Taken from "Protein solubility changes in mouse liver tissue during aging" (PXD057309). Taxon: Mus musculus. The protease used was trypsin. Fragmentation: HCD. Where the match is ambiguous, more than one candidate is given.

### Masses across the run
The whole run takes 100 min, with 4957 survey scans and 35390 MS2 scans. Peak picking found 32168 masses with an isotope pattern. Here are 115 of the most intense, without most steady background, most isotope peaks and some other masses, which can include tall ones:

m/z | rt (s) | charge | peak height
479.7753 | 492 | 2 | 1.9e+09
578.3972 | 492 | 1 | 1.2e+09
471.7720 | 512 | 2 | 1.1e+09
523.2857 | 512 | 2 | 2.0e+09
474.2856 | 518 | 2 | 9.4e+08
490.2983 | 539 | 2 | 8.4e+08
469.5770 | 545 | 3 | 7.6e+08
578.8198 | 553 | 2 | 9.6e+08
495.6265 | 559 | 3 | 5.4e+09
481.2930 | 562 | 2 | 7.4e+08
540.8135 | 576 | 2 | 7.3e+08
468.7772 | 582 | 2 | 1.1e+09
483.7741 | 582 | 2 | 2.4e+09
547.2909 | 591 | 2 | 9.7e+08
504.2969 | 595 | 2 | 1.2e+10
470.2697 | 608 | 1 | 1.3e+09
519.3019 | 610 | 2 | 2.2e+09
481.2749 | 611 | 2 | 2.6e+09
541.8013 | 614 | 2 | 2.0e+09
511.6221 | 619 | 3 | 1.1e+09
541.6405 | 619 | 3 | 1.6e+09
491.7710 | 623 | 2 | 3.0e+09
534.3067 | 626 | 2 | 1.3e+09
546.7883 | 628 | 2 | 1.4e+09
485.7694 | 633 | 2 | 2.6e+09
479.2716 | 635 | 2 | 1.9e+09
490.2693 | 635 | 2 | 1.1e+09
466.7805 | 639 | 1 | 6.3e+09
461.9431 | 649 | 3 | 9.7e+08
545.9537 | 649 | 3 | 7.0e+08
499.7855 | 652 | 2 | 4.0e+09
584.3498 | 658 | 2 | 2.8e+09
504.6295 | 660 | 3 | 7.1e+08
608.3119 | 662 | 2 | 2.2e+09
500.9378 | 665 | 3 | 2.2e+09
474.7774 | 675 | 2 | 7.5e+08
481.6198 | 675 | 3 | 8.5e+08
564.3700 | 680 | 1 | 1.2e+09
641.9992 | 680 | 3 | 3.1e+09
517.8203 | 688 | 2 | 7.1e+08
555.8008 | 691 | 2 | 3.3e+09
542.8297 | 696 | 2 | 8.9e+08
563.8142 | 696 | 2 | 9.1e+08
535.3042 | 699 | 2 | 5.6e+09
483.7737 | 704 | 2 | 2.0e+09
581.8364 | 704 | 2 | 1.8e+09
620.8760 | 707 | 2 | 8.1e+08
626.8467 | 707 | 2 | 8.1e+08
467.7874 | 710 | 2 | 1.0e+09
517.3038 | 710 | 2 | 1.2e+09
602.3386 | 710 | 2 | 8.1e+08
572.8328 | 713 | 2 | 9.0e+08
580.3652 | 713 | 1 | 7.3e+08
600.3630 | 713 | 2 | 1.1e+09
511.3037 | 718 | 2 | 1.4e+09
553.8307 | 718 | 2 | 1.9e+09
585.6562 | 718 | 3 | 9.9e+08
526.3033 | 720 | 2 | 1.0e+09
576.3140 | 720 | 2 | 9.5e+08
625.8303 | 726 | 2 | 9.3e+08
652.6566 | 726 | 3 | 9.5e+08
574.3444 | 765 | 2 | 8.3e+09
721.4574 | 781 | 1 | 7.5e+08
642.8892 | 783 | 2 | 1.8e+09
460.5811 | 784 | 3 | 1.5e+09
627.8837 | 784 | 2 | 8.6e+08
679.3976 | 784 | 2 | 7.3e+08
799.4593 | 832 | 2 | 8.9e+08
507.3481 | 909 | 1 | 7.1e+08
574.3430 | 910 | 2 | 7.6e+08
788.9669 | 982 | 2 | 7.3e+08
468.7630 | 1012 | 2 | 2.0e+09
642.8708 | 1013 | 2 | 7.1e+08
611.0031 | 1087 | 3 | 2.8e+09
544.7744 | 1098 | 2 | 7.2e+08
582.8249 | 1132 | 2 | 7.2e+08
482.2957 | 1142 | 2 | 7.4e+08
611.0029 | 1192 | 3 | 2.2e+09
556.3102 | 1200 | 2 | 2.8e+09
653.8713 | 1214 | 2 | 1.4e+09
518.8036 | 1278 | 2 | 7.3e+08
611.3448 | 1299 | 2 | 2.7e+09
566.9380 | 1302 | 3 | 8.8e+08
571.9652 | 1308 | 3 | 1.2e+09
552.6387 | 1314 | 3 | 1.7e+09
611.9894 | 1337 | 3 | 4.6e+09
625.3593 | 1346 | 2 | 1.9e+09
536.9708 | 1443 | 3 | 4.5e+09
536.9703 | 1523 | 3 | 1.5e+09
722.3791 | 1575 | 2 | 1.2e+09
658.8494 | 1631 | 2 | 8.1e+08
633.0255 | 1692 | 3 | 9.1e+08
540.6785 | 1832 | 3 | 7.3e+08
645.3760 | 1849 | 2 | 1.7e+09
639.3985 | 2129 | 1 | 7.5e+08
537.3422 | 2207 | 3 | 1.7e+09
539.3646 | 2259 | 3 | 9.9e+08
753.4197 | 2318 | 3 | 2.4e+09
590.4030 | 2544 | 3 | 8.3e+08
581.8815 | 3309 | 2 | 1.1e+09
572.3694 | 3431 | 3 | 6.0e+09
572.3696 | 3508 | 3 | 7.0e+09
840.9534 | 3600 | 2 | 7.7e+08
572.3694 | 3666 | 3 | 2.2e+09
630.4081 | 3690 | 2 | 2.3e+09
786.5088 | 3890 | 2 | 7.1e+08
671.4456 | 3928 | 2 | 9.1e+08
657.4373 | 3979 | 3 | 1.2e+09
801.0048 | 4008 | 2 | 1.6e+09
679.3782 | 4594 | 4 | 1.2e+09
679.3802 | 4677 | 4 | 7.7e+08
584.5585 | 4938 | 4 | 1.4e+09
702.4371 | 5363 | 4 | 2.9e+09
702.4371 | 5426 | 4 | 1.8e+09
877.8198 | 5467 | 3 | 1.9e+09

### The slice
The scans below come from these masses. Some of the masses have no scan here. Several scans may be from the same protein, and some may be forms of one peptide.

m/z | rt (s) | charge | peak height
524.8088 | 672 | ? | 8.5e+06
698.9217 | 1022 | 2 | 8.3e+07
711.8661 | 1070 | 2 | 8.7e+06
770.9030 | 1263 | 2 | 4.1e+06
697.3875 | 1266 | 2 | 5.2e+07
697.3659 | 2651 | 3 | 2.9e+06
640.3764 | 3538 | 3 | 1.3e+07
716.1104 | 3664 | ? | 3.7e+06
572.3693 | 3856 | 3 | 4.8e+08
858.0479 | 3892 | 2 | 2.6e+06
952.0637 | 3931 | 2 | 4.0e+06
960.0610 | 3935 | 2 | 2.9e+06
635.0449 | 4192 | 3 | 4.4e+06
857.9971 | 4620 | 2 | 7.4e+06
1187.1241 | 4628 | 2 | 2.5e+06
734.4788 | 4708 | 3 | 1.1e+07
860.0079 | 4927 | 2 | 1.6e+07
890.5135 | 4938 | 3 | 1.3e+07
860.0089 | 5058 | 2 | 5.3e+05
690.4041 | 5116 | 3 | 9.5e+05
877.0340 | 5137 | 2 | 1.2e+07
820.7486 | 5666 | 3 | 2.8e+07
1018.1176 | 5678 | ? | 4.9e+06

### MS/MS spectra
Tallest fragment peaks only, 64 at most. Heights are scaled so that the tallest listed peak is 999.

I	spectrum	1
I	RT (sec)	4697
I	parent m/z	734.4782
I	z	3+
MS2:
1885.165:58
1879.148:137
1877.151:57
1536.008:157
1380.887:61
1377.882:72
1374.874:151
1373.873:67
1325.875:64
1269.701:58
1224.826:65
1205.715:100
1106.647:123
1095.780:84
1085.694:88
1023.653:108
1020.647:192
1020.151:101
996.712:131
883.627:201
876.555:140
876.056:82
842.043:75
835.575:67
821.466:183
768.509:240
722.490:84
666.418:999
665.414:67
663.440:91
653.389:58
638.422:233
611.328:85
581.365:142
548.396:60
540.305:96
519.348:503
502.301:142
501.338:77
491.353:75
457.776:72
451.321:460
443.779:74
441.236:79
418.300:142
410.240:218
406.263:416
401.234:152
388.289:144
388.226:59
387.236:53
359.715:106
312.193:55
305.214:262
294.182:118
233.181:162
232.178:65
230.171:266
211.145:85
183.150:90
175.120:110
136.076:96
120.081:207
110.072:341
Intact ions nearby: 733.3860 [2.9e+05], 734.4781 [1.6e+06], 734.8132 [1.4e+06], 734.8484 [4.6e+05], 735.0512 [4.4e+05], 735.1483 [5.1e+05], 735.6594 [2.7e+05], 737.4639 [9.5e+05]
Labelled peaks:
666.418 b3
519.348 b2
451.321 y1
406.263 b1
305.214 tag ion
768.509 y8²⁺
638.422 a3
120.081 F immonium
883.627 y2
1536.008 y8
876.555 b5
996.712 y3
1106.647 b7
294.182 int(PLT-H2O)
1205.715 b8
540.305 int(PLTEV)
663.440 y6²⁺
183.150 int(PL-CO)
211.145 int(PL)
1095.780 y4
876.056 b10²⁺
441.236 int(PLTE)
501.338 b2-H2O
491.353 a2
842.043 y9²⁺
1224.826 y5
1325.875 y6
548.396 y4²⁺
653.389 int(PLTEVI)
312.193 int(PLT)
Proposed sequence: [TMTpro]-TLFPLTEVIK[TMTpro]K[TMTpro] (99%)

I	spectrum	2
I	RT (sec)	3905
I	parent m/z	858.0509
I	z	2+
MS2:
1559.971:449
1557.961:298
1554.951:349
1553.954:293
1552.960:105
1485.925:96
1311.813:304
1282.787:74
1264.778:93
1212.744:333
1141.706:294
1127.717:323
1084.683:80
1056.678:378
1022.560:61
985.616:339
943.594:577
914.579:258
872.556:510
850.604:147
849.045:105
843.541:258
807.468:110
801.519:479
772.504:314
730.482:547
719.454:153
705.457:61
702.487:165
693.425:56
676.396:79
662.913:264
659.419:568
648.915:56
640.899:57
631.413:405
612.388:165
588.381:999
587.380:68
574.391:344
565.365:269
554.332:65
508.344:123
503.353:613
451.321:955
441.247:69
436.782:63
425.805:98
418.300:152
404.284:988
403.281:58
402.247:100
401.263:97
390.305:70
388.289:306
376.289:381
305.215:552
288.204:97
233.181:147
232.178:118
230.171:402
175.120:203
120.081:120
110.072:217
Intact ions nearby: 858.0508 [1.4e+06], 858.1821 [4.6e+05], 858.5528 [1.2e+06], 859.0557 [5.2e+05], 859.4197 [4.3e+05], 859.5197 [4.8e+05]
Labelled peaks:
588.381 y2
404.284 b1
451.321 y1
503.353 b2
943.594 b8
659.419 y3
305.215 tag ion
730.482 b5
872.556 b7
801.519 b6
631.413 b4
376.289 a1
1056.678 b9
574.391 b3
985.616 y7
1212.744 y10
1127.717 b10
772.504 y4
1311.813 y11
1141.706 y9
914.579 y6
843.541 y5
110.072 H immonium
702.487 a5
849.045 p-H2O²⁺
1264.778 b11
1084.683 y8
Proposed sequence: [TMTpro]-VVAGVAAALAHK[TMTpro] (99%)

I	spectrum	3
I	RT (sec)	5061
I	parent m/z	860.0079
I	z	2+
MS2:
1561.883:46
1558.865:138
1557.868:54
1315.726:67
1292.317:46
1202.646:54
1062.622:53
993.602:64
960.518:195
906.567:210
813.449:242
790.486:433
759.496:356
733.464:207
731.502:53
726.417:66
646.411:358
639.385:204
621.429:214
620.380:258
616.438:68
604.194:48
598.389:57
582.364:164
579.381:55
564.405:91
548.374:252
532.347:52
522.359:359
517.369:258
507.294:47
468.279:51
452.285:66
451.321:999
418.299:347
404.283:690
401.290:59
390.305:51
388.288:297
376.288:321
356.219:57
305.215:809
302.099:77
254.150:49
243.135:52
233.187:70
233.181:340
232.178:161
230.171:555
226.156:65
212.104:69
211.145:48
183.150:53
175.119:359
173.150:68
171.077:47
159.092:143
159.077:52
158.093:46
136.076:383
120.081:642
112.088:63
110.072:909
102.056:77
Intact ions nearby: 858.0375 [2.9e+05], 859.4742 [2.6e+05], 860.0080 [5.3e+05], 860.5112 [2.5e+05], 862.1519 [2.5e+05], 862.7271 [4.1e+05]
Labelled peaks:
451.321 y1
305.215 tag ion
404.283 b1
120.081 F immonium
646.411 b3
759.496 b4
376.288 a1
517.369 b2
813.449 y5
906.567 b5
639.385 y3
960.518 y6
582.364 y2
102.056 E immonium
1315.726 y9
726.417 y4
993.602 b6
356.219 int(LEL)
1202.646 y8
1062.622 b7-H2O
731.502 a4
Proposed sequence: [TMTpro]-VLELFSSGMK[TMTpro] (99%)

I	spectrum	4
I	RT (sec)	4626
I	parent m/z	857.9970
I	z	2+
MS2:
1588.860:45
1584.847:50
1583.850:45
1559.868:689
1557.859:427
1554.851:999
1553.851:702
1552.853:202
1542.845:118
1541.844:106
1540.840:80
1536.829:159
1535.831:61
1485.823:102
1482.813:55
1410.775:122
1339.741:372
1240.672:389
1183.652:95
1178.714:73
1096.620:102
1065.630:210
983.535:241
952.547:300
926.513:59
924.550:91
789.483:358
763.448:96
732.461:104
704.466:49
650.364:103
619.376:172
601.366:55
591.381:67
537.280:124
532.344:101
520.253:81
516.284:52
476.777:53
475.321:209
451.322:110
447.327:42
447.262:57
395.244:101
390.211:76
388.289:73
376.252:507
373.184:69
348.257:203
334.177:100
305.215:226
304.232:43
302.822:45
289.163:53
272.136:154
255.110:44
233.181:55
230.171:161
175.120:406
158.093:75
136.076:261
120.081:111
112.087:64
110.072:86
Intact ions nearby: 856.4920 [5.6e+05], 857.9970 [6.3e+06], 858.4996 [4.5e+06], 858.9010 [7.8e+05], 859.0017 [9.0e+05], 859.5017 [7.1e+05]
Labelled peaks:
376.252 b1
175.120 y1
1240.672 y11
1339.741 y12
789.483 b6
952.547 b7
136.076 Y immonium
983.535 y8
305.215 tag ion
1065.630 b8
475.321 b2
348.257 a1
619.376 b4
272.136 y2-NH3
537.280 y4
120.081 F immonium
732.461 b5
650.364 y5
1096.620 y9
532.344 b3
334.177 int(IGY)
763.448 y6
1183.652 y10
924.550 a7
520.253 y4-NH3
390.211 y3
158.093 y1-NH3
1178.714 b9
373.184 y3-NH3
591.381 a4
112.087 R-NH3 immonium
926.513 y7
447.262 int(IGYL)
601.366 b4-H2O
289.163 y2
704.466 a5
447.327 a2
Proposed sequence: [TMTpro]-AVGSIGYLLFTNR (99%)

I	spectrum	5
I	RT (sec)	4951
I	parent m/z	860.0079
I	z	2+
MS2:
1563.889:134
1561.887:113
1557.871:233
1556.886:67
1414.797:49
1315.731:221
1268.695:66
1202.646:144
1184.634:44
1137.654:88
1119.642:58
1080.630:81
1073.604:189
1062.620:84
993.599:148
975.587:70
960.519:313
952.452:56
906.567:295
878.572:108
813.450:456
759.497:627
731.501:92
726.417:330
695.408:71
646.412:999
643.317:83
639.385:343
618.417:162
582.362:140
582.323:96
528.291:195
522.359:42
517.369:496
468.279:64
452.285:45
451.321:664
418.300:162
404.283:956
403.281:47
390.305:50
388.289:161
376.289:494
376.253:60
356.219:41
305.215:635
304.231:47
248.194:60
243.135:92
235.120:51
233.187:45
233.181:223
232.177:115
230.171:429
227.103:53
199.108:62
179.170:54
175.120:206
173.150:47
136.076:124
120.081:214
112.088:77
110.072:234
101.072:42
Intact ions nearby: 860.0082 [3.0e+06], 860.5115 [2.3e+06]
Same precursor as scan 3, but 2 min earlier. Shared peaks include that scan's y1, y2, y3, y4, y5, y6, y8 and y9.
Labelled peaks:
646.412 b3
404.283 b1
451.321 y1
305.215 tag ion
759.497 b4
517.369 b2
376.289 a1
813.450 y5
639.385 y3
726.417 y4
960.519 y6
906.567 b5
1315.731 y9
120.081 F immonium
1073.604 y7
618.417 a3
993.599 b6
1202.646 y8
582.362 y2
878.572 a5
243.135 int(LE)
731.501 a4
1137.654 b8
1062.620 b7-H2O
1080.630 b7
975.587 b6-H2O
1268.695 b9
1119.642 b8-H2O
1184.634 y8-H2O
356.219 int(LEL)
Proposed sequence: [TMTpro]-VLELFSSGMK[TMTpro] (99%)

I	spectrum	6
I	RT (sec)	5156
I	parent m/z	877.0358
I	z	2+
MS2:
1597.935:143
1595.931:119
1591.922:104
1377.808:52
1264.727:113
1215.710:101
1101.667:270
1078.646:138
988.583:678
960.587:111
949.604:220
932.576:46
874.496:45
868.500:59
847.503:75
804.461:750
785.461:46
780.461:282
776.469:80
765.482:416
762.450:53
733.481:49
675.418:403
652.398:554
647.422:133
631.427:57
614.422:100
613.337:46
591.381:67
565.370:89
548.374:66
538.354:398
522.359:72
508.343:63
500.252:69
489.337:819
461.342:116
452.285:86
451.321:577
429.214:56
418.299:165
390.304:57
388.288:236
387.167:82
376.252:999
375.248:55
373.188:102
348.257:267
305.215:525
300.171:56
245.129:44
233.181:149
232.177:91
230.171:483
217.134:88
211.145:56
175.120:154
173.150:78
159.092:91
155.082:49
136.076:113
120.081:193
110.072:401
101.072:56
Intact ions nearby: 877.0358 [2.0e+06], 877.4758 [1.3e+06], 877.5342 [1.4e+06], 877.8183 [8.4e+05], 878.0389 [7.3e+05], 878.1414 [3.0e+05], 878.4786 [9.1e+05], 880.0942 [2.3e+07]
Labelled peaks:
376.252 b1
489.337 b2
804.461 b4
988.583 b6
451.321 y1
652.398 y3
305.215 tag ion
765.482 y4
675.418 b3
538.354 y2
1101.667 b7
348.257 a1
949.604 y6
1078.646 y7
647.422 a3
461.342 a2
1264.727 y8
960.587 a6
1215.710 b8
159.092 W immonium
387.167 int(WEA)
776.469 a4
500.252 int(LWEA)
300.171 int(LW)
429.214 int(LWE)
1377.808 y9
932.576 y6-NH3
Proposed sequence: [TMTpro]-ALWEALLNSK[TMTpro] (99%)

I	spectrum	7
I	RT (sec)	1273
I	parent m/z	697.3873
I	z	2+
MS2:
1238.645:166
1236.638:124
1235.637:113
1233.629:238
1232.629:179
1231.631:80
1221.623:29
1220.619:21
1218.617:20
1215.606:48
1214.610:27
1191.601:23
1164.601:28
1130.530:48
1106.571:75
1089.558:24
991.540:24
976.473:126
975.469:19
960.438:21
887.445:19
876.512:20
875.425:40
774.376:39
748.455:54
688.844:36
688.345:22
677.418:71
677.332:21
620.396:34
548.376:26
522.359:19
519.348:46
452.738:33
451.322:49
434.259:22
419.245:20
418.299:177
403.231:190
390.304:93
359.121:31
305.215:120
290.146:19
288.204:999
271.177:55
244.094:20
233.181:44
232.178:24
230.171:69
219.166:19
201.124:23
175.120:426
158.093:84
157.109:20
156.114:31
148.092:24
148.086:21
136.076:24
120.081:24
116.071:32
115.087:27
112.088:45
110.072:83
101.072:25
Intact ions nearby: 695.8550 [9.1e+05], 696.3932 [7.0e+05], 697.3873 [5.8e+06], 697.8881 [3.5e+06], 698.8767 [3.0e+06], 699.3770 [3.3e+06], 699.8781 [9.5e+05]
Labelled peaks:
288.204 y2
175.120 y1
403.231 y3
418.299 b1
976.473 y9
305.215 tag ion
390.304 a1
158.093 y1-NH3
1106.571 b8
677.418 b4
271.177 y2-NH3
748.455 b5
519.348 b2
112.088 R-NH3 immonium
875.425 y8
774.376 y7
620.396 b3
359.121 int(QDD)
101.072 Q immonium
991.540 b7
157.109 y1-H2O
244.094 int(QD)
876.512 b6
Proposed sequence: [TMTpro]-ITTGAQDDLR (99%)

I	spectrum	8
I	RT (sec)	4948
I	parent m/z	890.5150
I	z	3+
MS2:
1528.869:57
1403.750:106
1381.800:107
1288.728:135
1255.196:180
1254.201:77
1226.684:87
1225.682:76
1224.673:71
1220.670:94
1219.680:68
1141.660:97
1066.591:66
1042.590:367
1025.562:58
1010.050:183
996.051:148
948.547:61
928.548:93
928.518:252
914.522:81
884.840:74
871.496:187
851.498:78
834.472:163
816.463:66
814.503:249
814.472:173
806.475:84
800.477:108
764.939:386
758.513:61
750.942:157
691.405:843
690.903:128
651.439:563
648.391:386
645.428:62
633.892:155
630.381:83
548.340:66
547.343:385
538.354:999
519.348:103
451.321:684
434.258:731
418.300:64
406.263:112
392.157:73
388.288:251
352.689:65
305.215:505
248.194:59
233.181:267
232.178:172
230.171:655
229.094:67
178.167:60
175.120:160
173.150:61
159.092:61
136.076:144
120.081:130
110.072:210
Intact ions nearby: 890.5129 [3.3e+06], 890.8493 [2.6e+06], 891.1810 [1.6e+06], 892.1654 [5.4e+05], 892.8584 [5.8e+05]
Labelled peaks:
538.354 y2
691.405 b6²⁺
434.258 b1
451.321 y1
651.439 y3
305.215 tag ion
764.939 b7²⁺
648.391 b3
547.343 b2
1042.590 y6
928.518 b10²⁺
814.503 y4
871.496 b9²⁺
1010.050 b11²⁺
814.472 b8²⁺
834.472 b4
633.892 b5²⁺
136.076 Y immonium
1288.728 y8
120.081 F immonium
406.263 a1
1381.800 b6
1403.750 y9
519.348 a2
1141.660 y7
928.548 y5
806.475 a4
630.381 b3-H2O
884.840 p-NH3³⁺
392.157 int(NNY)
229.094 int(NN)
1066.591 b12²⁺
816.463 b4-H2O
548.340 int(K[TMTpro]D)
159.092 W immonium
1025.562 y6-NH3
1528.869 b7
Proposed sequence: [TMTpro]-EITWK[TMTpro]DFVNNYLSK[TMTpro] (99%)

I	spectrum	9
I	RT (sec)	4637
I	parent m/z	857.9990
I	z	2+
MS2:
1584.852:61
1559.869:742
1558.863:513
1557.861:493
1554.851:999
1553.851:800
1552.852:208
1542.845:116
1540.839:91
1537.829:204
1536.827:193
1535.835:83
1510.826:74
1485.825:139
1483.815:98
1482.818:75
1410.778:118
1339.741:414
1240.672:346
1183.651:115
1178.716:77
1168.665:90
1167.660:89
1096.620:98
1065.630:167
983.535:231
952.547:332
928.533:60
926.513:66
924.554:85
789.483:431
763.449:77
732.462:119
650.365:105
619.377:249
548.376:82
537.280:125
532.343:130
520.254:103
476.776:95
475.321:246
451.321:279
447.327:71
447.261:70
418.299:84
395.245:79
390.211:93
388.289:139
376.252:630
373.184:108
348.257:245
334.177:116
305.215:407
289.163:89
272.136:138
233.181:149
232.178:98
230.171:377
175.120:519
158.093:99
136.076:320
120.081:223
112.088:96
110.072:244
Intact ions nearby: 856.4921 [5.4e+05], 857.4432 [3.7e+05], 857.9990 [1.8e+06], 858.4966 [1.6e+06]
Same precursor as scan 4 and at about the same time. Shared peaks include scan 4's y5, y6, y7, y8, y9, y10, y11 and y12.
Labelled peaks:
376.252 b1
175.120 y1
789.483 b6
1339.741 y12
305.215 tag ion
1240.672 y11
952.547 b7
136.076 Y immonium
619.377 b4
475.321 b2
348.257 a1
983.535 y8
120.081 F immonium
1065.630 b8
272.136 y2-NH3
532.343 b3
537.280 y4
732.462 b5
334.177 int(IGY)
1183.651 y10
373.184 y3-NH3
650.365 y5
520.254 y4-NH3
158.093 y1-NH3
1096.620 y9
112.088 R-NH3 immonium
390.211 y3
289.163 y2
924.554 a7
763.449 y6
1178.716 b9
447.327 a2
447.261 int(IGYL)
926.513 y7
Proposed sequence: [TMTpro]-AVGSIGYLLFTNR (99%)

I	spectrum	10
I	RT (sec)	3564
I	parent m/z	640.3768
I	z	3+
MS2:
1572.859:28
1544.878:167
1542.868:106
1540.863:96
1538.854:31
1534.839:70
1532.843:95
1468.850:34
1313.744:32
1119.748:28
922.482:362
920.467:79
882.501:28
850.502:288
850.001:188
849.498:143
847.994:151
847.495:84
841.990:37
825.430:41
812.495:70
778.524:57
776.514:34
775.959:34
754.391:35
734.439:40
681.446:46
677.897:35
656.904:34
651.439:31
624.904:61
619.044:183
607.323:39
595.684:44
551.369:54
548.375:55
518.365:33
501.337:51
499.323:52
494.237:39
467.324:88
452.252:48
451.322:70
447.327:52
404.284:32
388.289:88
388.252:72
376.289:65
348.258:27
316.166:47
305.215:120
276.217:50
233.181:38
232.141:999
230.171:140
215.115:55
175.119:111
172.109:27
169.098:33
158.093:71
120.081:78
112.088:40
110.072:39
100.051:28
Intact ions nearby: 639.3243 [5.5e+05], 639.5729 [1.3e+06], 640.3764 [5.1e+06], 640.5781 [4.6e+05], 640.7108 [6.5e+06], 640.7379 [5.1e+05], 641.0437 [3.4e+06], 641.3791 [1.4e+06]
Labelled peaks:
232.141 y2
922.482 y8
619.044 p-CH4SO³⁺
305.215 tag ion
175.119 y1
120.081 F immonium
158.093 y1-NH3
215.115 y2-NH3
499.323 b3²⁺
501.337 b2-CH4SO
452.252 b1
316.166 int(PAF)
825.430 y7
734.439 y10²⁺
112.088 R-NH3 immonium
607.323 y5
494.237 y4
754.391 y6
677.897 y9²⁺
656.904 b6²⁺
Proposed sequence: [TMTpro]-M[Oxidation]LK[TMTpro]PAFIFDGR (99%)

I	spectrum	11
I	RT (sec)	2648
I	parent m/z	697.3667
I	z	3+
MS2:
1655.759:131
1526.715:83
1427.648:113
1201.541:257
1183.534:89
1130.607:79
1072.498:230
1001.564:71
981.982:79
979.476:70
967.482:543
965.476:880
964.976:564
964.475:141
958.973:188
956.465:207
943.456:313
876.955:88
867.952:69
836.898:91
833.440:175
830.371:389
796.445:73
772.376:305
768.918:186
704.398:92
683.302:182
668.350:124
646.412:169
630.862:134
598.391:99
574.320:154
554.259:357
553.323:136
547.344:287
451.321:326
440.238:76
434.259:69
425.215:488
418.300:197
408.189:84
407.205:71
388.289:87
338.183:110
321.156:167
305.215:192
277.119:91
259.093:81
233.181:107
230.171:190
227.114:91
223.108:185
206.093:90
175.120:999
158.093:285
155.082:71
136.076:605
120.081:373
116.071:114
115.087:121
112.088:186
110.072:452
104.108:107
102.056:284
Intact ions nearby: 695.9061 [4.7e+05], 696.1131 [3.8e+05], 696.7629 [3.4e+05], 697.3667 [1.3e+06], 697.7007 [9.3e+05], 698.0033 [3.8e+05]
Labelled peaks:
175.120 y1
136.076 Y immonium
425.215 y3
830.371 y6
120.081 F immonium
554.259 y4
943.456 y7
772.376 y12²⁺
547.344 b2
158.093 y1-NH3
102.056 E immonium
1201.541 y9
1072.498 y8
418.300 b1
305.215 tag ion
112.088 R-NH3 immonium
768.918 b10²⁺
683.302 y5
833.440 b11²⁺
646.412 b3
321.156 y2-NH3
574.320 b7²⁺
630.862 b8²⁺
1655.759 y13-NH3
1427.648 y11-NH3
338.183 y2
704.398 b9²⁺
277.119 int(FE)
836.898 y13²⁺
1183.534 y9-H2O
876.955 b12²⁺
408.189 y3-NH3
1526.715 y12-NH3
259.093 int(EE)
1130.607 b7-NH3
1001.564 b6-NH3
407.205 y3-H2O
867.952 b12-H2O²⁺
Proposed sequence: [TMTpro]-IEVSREEIFEESYR (99%)

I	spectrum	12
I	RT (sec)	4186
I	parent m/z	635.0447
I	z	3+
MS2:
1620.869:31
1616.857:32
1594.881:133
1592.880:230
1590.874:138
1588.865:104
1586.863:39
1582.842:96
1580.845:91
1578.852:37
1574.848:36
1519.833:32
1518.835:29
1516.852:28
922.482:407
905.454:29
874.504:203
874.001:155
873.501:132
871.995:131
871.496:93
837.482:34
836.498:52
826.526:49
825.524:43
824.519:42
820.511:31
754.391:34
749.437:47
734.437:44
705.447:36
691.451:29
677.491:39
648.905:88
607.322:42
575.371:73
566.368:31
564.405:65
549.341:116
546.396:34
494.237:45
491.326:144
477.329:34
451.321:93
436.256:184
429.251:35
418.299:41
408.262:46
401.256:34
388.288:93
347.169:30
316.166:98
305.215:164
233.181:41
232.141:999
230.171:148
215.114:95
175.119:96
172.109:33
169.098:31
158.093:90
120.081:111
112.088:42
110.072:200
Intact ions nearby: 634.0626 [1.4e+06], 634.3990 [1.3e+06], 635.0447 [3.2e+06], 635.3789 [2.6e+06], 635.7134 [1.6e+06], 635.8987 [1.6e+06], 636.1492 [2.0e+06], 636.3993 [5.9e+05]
Against scan 10, the neutral mass is about 16.00 Da lighter. The peaks in common include that scan's y1, y2, y4, y5, y6, y8 and y10²⁺. Moved by the same mass, divided by the ion's charge: scan 10's b1 to 436.256, b3²⁺ to 491.326, b6²⁺ to 648.905.
Labelled peaks:
232.141 y2
922.482 y8
436.256 b1
305.215 tag ion
491.326 b3²⁺
549.341 b2
120.081 F immonium
316.166 int(PAF)
175.119 y1
215.114 y2-NH3
158.093 y1-NH3
648.905 b6²⁺
575.371 b5²⁺
836.498 b9²⁺
408.262 a1
494.237 y4
734.437 y10²⁺
607.322 y5
112.088 R-NH3 immonium
705.447 b7²⁺
429.251 int(PAFI)
546.396 int(LK[TMTpro])
754.391 y6
566.368 b5-H2O²⁺
169.098 int(PA)
347.169 y3
905.454 y8-NH3
Proposed sequence: [TMTpro]-MLK[TMTpro]PAFIFDGR (99%)

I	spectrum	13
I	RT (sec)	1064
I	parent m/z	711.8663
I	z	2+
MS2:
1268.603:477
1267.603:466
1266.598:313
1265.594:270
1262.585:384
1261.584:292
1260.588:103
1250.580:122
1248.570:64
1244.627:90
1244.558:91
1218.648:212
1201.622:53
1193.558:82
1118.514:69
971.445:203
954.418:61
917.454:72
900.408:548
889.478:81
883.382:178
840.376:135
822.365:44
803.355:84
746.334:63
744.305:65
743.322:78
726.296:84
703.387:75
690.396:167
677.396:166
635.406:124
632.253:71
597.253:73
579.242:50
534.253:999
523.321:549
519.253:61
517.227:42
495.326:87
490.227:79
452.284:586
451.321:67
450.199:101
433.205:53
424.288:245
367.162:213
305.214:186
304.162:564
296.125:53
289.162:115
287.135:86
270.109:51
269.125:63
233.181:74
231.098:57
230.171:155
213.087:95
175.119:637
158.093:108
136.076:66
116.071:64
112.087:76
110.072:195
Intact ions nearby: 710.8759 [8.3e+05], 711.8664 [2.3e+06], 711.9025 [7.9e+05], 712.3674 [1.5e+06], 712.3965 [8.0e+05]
Labelled peaks:
534.253 y4
175.119 y1
452.284 b1
304.162 y2
523.321 b2
900.408 y8
424.288 a1
367.162 int(PGPD)
971.445 y9
305.214 tag ion
883.382 y8-NH3
677.396 b4
158.093 y1-NH3
213.087 int(PD)
495.326 a2
287.135 y2-NH3
803.355 y7
889.478 b6
112.087 R-NH3 immonium
597.253 int(PGPDTE)
632.253 y5-NH3
746.334 y6
954.418 y9-NH3
231.098 int(TE)
433.205 y3
270.109 int(GPD)
517.227 y4-NH3
Proposed sequence: [TMTpro]-FAPGPDTEER (99%)

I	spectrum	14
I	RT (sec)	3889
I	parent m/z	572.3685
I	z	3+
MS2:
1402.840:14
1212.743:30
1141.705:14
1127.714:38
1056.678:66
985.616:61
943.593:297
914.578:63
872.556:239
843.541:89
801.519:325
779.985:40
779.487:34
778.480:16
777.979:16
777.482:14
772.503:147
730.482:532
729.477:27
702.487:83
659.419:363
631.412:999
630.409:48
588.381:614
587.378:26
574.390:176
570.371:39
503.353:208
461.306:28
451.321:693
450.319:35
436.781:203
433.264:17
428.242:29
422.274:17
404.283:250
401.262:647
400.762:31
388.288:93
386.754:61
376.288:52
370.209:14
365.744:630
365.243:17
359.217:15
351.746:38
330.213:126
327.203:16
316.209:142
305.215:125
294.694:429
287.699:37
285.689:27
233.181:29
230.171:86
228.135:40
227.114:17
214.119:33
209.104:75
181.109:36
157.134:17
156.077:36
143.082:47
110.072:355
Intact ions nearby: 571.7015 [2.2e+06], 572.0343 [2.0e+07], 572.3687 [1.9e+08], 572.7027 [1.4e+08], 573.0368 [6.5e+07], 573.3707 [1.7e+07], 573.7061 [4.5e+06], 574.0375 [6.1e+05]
Same neutral mass as scan 2, in a different charge state and at about the same time. The peaks in common include that scan's y2, y3, y4, y5, y6, y7, y9 and y10.
Labelled peaks:
631.412 b4
451.321 y1
588.381 y2
730.482 b5
294.694 y2²⁺
659.419 y3
110.072 H immonium
801.519 b6
943.593 b8
404.283 b1
872.556 b7
503.353 b2
574.390 b3
772.503 y4
330.213 y3²⁺
305.215 tag ion
843.541 y5
702.487 a5
209.104 int(AH)
1056.678 b9
914.578 y6
386.754 y4²⁺
985.616 y7
376.288 a1
143.082 int(AA)
228.135 int(VAG)
570.371 y2-H2O
1127.714 b10
181.109 int(AH-CO)
214.119 int(AAA)
1212.743 y10
422.274 y5²⁺
327.203 int(VAGV)
1141.705 y9
Proposed sequence: [TMTpro]-VVAGVAAALAHK[TMTpro] (99%)

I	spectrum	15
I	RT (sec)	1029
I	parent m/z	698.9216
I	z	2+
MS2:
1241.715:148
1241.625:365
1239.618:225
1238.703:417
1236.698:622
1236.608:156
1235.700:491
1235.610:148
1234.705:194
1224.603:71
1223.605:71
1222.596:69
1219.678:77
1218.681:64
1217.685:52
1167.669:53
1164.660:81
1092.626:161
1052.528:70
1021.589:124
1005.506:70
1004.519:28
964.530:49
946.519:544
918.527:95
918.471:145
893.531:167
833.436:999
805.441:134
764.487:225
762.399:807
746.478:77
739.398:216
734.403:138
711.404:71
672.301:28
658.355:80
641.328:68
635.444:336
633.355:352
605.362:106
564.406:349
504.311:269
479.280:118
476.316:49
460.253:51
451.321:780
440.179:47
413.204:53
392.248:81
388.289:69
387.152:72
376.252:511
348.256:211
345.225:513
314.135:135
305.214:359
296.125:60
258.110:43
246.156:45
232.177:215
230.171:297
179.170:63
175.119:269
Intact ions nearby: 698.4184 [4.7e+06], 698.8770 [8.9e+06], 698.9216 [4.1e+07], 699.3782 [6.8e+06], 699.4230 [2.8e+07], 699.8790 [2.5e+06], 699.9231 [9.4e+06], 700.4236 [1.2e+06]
Labelled peaks:
833.436 b5
762.399 b4
451.321 y1
946.519 b6
376.252 b1
305.214 tag ion
633.355 b3
564.406 y2
635.444 y3
504.311 b2
764.487 y4
348.256 a1
893.531 y5
734.403 a4
805.441 a5
1021.589 y6
605.362 a3
918.527 a6
746.478 y4-H2O
387.152 int(QEE)
476.316 a2
258.110 int(QE)
Proposed sequence: [TMTpro]-AQEEALK[TMTpro] (90%); or [TMTpro]-AQEEAIK[TMTpro] (10%)
The sequence fits with Ile and with Leu.
Another precursor seems to contribute: [TMTpro]-SSPYPTDVAR (2+), giving y1 175.119, y2 246.156, y3 345.225, y4 460.253, b2 479.280, y6 658.355, b4 739.398, y8 918.471, y9 1005.506, b7 1052.528

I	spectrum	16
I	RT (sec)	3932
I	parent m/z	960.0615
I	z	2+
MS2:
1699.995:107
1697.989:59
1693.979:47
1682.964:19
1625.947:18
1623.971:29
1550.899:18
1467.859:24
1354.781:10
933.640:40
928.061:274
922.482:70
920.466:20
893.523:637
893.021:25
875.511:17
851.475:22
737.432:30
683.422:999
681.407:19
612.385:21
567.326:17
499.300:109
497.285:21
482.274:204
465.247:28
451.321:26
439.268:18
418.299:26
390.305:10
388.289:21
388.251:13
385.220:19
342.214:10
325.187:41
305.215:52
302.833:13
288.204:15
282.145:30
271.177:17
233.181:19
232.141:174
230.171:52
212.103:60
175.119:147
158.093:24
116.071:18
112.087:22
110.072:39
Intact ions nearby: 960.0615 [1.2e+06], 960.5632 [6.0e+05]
Same neutral mass as scan 10, at another charge, but 6 min later. Recurring here: that scan's y1, y2 and y8.
Labelled peaks:
928.061 p-CH4SO²⁺
232.141 y2
175.119 y1
922.482 y8
305.215 tag ion
933.640 b3-CH4SO
1623.971 b9-CH4SO
1467.859 y10
158.093 y1-NH3
112.087 R-NH3 immonium
1354.781 y9
Proposed sequence: [TMTpro]-M[Oxidation]LK[TMTpro]PAFIFDGR (90%)

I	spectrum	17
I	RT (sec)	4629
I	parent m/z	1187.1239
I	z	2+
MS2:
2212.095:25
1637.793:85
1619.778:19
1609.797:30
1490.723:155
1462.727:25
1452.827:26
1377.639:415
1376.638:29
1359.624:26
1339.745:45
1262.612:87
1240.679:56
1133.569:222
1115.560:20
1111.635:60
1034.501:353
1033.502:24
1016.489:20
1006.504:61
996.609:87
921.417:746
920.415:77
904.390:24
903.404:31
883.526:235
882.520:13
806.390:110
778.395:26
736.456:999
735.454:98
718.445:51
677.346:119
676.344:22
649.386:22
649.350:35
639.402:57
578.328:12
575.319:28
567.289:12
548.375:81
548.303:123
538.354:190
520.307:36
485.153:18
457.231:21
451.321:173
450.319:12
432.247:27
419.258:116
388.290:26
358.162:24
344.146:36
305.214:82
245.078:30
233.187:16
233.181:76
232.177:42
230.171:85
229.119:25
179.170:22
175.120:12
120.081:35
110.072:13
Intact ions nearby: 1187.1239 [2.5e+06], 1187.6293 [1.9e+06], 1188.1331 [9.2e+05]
Labelled peaks:
736.456 y4
921.417 b5
1377.639 b9
1034.501 b6
883.526 y5
1133.569 b7
538.354 y2
451.321 y1
1490.723 b10
548.303 b2
677.346 b3
419.258 b1
806.390 b4
996.609 y6
1262.612 b8
1637.793 b11
305.214 tag ion
1006.504 a6
1111.635 y7
639.402 y3
1240.679 y8
718.445 y4-H2O
1339.745 y9
520.307 a2
344.146 int(VED)
649.350 a3
120.081 F immonium
903.404 b5-H2O
245.078 int(ED)
1609.797 a11
778.395 a4
1452.827 y10
1359.624 b9-H2O
1462.727 a10
229.119 int(DI)
904.390 b5-NH3
358.162 int(EDI)
457.231 int(EDIV)
1115.560 b7-H2O
1016.489 b6-H2O
1619.778 b11-H2O
Proposed sequence: [TMTpro]-NEEEDIVEDLFPTSK[TMTpro] (99%)

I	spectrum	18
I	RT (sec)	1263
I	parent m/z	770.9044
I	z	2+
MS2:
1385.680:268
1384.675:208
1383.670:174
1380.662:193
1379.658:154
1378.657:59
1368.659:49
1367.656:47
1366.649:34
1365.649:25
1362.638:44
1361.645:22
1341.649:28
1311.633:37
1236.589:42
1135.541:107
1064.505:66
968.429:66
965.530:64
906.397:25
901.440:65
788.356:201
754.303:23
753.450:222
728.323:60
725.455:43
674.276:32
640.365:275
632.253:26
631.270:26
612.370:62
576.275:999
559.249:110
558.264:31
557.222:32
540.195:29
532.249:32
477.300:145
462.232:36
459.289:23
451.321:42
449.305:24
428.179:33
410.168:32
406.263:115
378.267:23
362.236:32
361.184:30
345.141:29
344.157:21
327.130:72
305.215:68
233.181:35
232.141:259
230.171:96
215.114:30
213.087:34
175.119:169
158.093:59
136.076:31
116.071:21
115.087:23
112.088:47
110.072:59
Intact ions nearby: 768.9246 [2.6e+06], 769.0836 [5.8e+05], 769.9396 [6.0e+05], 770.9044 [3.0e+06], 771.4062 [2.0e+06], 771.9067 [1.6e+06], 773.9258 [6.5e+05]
Labelled peaks:
576.275 y5
640.365 b3
232.141 y2
753.450 b4
788.356 y7
175.119 y1
477.300 b2
406.263 b1
559.249 y5-NH3
1135.541 y10
327.130 int(PDN)
305.215 tag ion
1064.505 y9
901.440 y8
965.530 b6
612.370 a3
158.093 y1-NH3
112.088 R-NH3 immonium
725.455 a4
462.232 y4
213.087 int(PD)
428.179 int(PDNT)
674.276 y6-NH3
557.222 int(PDNTE)
558.264 y5-H2O
136.076 Y immonium
215.114 y2-NH3
361.184 y3
345.141 int(NTE)
449.305 a2
459.289 b2-H2O
378.267 a1
344.157 y3-NH3
Proposed sequence: [TMTpro]-TAYLPDNTEGR (99%)

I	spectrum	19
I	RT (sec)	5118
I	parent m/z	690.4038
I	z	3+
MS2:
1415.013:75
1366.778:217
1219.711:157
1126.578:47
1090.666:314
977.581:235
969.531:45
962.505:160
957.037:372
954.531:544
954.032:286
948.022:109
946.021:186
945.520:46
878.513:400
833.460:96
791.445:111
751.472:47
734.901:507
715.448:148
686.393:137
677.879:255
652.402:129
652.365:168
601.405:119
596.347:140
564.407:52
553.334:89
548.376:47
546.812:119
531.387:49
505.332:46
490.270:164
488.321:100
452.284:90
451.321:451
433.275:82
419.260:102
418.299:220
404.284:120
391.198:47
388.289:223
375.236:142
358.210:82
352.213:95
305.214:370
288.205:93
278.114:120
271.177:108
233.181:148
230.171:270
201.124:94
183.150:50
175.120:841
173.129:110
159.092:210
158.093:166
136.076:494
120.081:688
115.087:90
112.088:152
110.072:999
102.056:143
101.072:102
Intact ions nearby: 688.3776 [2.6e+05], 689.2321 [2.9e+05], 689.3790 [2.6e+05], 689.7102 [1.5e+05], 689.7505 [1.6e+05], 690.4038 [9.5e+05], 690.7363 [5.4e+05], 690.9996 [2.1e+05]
Labelled peaks:
175.120 y1
120.081 F immonium
734.901 b9²⁺
136.076 Y immonium
878.513 y7
305.214 tag ion
1090.666 y9
677.879 b8²⁺
977.581 y8
1366.778 y11
158.093 y1-NH3
490.270 b5²⁺
962.505 b5-NH3
1219.711 y10
112.088 R-NH3 immonium
715.448 y6
102.056 E immonium
375.236 y3
596.347 b7²⁺
686.393 b3-NH3
278.114 int(YN)
601.405 y5
546.812 b6²⁺
791.445 b10²⁺
173.129 int(LS-CO)
271.177 y2-NH3
101.072 Q immonium
488.321 y4
833.460 b4-NH3
352.213 b3²⁺
201.124 int(LS)
288.205 y2
433.275 b1
358.210 y3-NH3
391.198 int(YNL)
Proposed sequence: [TMTpro]-QNRFEIVYNLLSLR (99%)

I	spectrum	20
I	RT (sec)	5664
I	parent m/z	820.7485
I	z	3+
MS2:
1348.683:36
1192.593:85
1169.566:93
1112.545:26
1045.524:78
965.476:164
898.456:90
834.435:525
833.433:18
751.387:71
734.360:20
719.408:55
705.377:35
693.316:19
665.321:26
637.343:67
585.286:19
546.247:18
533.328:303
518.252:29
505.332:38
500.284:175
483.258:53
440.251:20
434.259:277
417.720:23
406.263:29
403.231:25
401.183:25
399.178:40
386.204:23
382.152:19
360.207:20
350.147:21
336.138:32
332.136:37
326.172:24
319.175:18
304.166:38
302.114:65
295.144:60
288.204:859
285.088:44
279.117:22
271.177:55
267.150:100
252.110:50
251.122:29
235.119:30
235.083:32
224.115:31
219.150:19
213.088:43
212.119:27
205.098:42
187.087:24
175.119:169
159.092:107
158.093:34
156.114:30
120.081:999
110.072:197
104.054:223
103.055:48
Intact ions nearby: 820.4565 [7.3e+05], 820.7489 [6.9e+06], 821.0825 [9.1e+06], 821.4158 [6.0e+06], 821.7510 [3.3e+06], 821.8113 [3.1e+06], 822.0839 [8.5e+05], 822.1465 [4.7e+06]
Labelled peaks:
120.081 F immonium
288.204 y2
834.435 b4
533.328 b2
434.259 b1
104.054 M immonium
110.072 H immonium
500.284 y4
175.119 y1
965.476 b5
159.092 W immonium
267.150 int(FF-CO)
1169.566 b7
898.456 y7
1192.593 y9
1045.524 y8
751.387 y6
637.343 y5
302.114 int(WD)
295.144 int(FF)
271.177 y2-NH3
719.408 b3
483.258 y4-NH3
252.110 int(NH)
213.088 int(PD)
205.098 int(FG)
399.178 int(FNH)
304.166 int(FGV)
505.332 a2
1348.683 y11
158.093 y1-NH3
336.138 int(MFG)
224.115 int(NH-CO)
235.119 int(HP)
406.263 a1
251.122 int(MF-CO)
1112.545 b6
401.183 int(VWD)
403.231 y3
326.172 int(PDL)
386.204 y3-NH3
279.117 int(MF)
350.147 int(HPD)
734.360 y6-NH3
546.247 int(FFNH)
319.175 y5²⁺
Proposed sequence: [TMTpro]-EVWDMFGVFFFNHPDLR (99%)

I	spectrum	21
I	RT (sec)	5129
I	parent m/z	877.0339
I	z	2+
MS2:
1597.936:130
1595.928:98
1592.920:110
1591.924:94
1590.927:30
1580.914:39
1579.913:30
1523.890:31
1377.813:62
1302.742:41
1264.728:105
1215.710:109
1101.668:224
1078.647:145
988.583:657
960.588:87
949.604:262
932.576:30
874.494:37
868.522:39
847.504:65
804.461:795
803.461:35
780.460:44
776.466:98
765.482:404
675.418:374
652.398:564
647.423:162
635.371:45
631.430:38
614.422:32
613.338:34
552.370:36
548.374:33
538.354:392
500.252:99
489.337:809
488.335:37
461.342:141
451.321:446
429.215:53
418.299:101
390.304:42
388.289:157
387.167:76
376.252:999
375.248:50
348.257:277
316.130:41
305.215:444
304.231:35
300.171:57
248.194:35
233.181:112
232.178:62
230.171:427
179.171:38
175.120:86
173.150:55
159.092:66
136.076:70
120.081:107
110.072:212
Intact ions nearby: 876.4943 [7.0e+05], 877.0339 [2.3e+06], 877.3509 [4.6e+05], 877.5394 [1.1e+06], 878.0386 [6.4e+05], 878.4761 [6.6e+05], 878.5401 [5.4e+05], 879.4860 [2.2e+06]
The same precursor as scan 6 and at about the same time. Shared peaks include scan 6's y1, y2, y3, y4, y6, y7, y8 and y9.
Labelled peaks:
376.252 b1
489.337 b2
804.461 b4
988.583 b6
652.398 y3
451.321 y1
305.215 tag ion
765.482 y4
538.354 y2
675.418 b3
348.257 a1
949.604 y6
1101.668 b7
647.423 a3
1078.647 y7
461.342 a2
1215.710 b8
1264.728 y8
500.252 int(LWEA)
776.466 a4
960.588 a6
387.167 int(WEA)
159.092 W immonium
1377.813 y9
300.171 int(LW)
429.215 int(LWE)
635.371 y3-NH3
316.130 int(WE)
1302.742 b9
868.522 p-NH3²⁺
932.576 y6-NH3
Proposed sequence: [TMTpro]-ALWEALLNSK[TMTpro] (99%)

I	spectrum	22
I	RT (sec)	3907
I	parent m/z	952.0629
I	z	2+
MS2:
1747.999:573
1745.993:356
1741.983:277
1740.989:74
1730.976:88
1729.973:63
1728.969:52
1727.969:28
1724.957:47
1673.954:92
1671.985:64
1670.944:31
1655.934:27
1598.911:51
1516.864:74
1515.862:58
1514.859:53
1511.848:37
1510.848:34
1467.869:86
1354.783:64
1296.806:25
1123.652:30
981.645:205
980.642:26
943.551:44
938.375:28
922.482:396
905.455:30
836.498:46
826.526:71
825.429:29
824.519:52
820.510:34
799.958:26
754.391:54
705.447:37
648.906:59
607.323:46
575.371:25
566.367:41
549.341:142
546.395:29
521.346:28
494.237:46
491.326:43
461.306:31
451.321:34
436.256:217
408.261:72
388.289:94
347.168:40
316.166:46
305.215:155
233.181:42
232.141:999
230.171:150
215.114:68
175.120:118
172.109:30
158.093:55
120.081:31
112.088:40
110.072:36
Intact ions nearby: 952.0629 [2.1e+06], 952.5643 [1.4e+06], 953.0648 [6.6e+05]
The same neutral mass as scan 12, in a different charge state, but 5 min earlier. Recurring here: scan 12's b9²⁺, y1, y2, y3, y4, y5, y6 and y8.
Labelled peaks:
232.141 y2
922.482 y8
436.256 b1
981.645 b3
305.215 tag ion
549.341 b2
175.120 y1
1467.869 y10
408.261 a1
215.114 y2-NH3
1671.985 b9
1354.783 y9
648.906 b6²⁺
158.093 y1-NH3
754.391 y6
316.166 int(PAF)
607.323 y5
494.237 y4
836.498 b9²⁺
943.551 p-NH3²⁺
566.367 b5-H2O²⁺
347.168 y3
112.088 R-NH3 immonium
705.447 b7²⁺
120.081 F immonium
905.455 y8-NH3
825.429 y7
546.395 int(LK[TMTpro])
521.346 a2
1296.806 b6
575.371 b5²⁺
Proposed sequence: [TMTpro]-MLK[TMTpro]PAFIFDGR (99%)

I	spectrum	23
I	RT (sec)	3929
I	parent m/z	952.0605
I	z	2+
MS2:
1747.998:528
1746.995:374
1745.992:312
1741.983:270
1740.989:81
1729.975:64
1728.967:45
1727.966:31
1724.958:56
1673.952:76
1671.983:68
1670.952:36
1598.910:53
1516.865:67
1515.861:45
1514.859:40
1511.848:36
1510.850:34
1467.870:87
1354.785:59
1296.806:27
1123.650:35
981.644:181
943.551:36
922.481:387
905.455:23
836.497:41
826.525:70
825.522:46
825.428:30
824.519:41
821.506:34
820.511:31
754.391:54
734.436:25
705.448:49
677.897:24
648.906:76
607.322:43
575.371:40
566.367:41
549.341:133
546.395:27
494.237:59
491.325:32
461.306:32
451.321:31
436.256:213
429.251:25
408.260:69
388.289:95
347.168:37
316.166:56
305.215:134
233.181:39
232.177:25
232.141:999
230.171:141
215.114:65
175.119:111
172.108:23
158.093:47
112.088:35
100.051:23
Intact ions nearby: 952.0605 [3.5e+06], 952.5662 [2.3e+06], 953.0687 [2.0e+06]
Same precursor as scan 22 and at about the same time. Shared peaks include that scan's y3, y4, y5, y6, y7, y8, y9 and y10.
Labelled peaks:
232.141 y2
922.481 y8
436.256 b1
981.644 b3
305.215 tag ion
549.341 b2
175.119 y1
1467.870 y10
648.906 b6²⁺
408.260 a1
1671.983 b9
215.114 y2-NH3
494.237 y4
1354.785 y9
316.166 int(PAF)
754.391 y6
705.448 b7²⁺
158.093 y1-NH3
607.322 y5
836.497 b9²⁺
566.367 b5-H2O²⁺
575.371 b5²⁺
347.168 y3
943.551 p-NH3²⁺
112.088 R-NH3 immonium
825.428 y7
1296.806 b6
546.395 int(LK[TMTpro])
429.251 int(PAFI)
734.436 y10²⁺
677.897 y9²⁺
905.455 y8-NH3
Proposed sequence: [TMTpro]-MLK[TMTpro]PAFIFDGR (99%)

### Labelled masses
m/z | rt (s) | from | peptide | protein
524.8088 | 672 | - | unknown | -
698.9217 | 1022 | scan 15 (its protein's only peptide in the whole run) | [TMTpro]-AQEEALK[TMTpro] | Mipep (or a close relative) (rests on one peptide)
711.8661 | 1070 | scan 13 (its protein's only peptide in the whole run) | [TMTpro]-FAPGPDTEER | Thtpa (rests on one peptide)
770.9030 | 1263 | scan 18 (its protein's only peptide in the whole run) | [TMTpro]-TAYLPDNTEGR | Dtx3l (rests on one peptide)
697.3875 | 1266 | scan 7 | [TMTpro]-ITTGAQDDLR | Afg3l2 (or a close relative)
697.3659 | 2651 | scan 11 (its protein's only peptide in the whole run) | [TMTpro]-IEVSREEIFEESYR | Smurf1 (or a close relative) (rests on one peptide)
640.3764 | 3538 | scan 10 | [TMTpro]-M[Oxidation]LK[TMTpro]PAFIFDGR | Ugdh
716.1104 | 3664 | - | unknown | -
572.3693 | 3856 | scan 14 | [TMTpro]-VVAGVAAALAHK[TMTpro] | Hbb-bs
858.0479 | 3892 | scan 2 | [TMTpro]-VVAGVAAALAHK[TMTpro] | Hbb-bs
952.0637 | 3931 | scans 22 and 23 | [TMTpro]-MLK[TMTpro]PAFIFDGR | Ugdh
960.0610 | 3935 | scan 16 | [TMTpro]-M[Oxidation]LK[TMTpro]PAFIFDGR | Ugdh
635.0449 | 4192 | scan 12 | [TMTpro]-MLK[TMTpro]PAFIFDGR | Ugdh
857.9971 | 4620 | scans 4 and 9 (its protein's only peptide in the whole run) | [TMTpro]-AVGSIGYLLFTNR | Ldlr (rests on one peptide)
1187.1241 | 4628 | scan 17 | [TMTpro]-NEEEDIVEDLFPTSK[TMTpro] | Xrcc5
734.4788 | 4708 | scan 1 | [TMTpro]-TLFPLTEVIK[TMTpro]K[TMTpro] | Xrcc5
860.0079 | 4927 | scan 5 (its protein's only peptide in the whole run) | [TMTpro]-VLELFSSGMK[TMTpro] | Nat8f2 (rests on one peptide)
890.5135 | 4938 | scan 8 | [TMTpro]-EITWK[TMTpro]DFVNNYLSK[TMTpro] | Afg3l2
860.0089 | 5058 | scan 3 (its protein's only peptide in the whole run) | [TMTpro]-VLELFSSGMK[TMTpro] | Nat8f2 (rests on one peptide)
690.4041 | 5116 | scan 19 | [TMTpro]-QNRFEIVYNLLSLR | Ndufs3
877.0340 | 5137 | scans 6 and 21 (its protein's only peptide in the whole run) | [TMTpro]-ALWEALLNSK[TMTpro] | Scfd2 (rests on one peptide)
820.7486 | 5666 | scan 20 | [TMTpro]-EVWDMFGVFFFNHPDLR | Ndufs3
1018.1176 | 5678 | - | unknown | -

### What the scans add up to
- Scans 1 and 17: 2 peptides of X-ray repair cross-complementing protein 5 (Xrcc5, P27641). These scans cover residues 467-481 and 535-545 of its 732 residues.
- Scans 7 and 8: 2 peptides of Mitochondrial inner membrane m-AAA protease component AFG3L2 (Afg3l2, Q8JZQ2). These scans cover residues 168-181 and 641-650 of its 802 residues. 1 of the peptides could also come from a close relative.
- Scans 19 and 20: 2 peptides of NADH dehydrogenase [ubiquinone] iron-sulfur protein 3, mitochondrial (Ndufs3, Q9DCT2). These scans cover residues 122-135 and 168-184 of its 263 residues.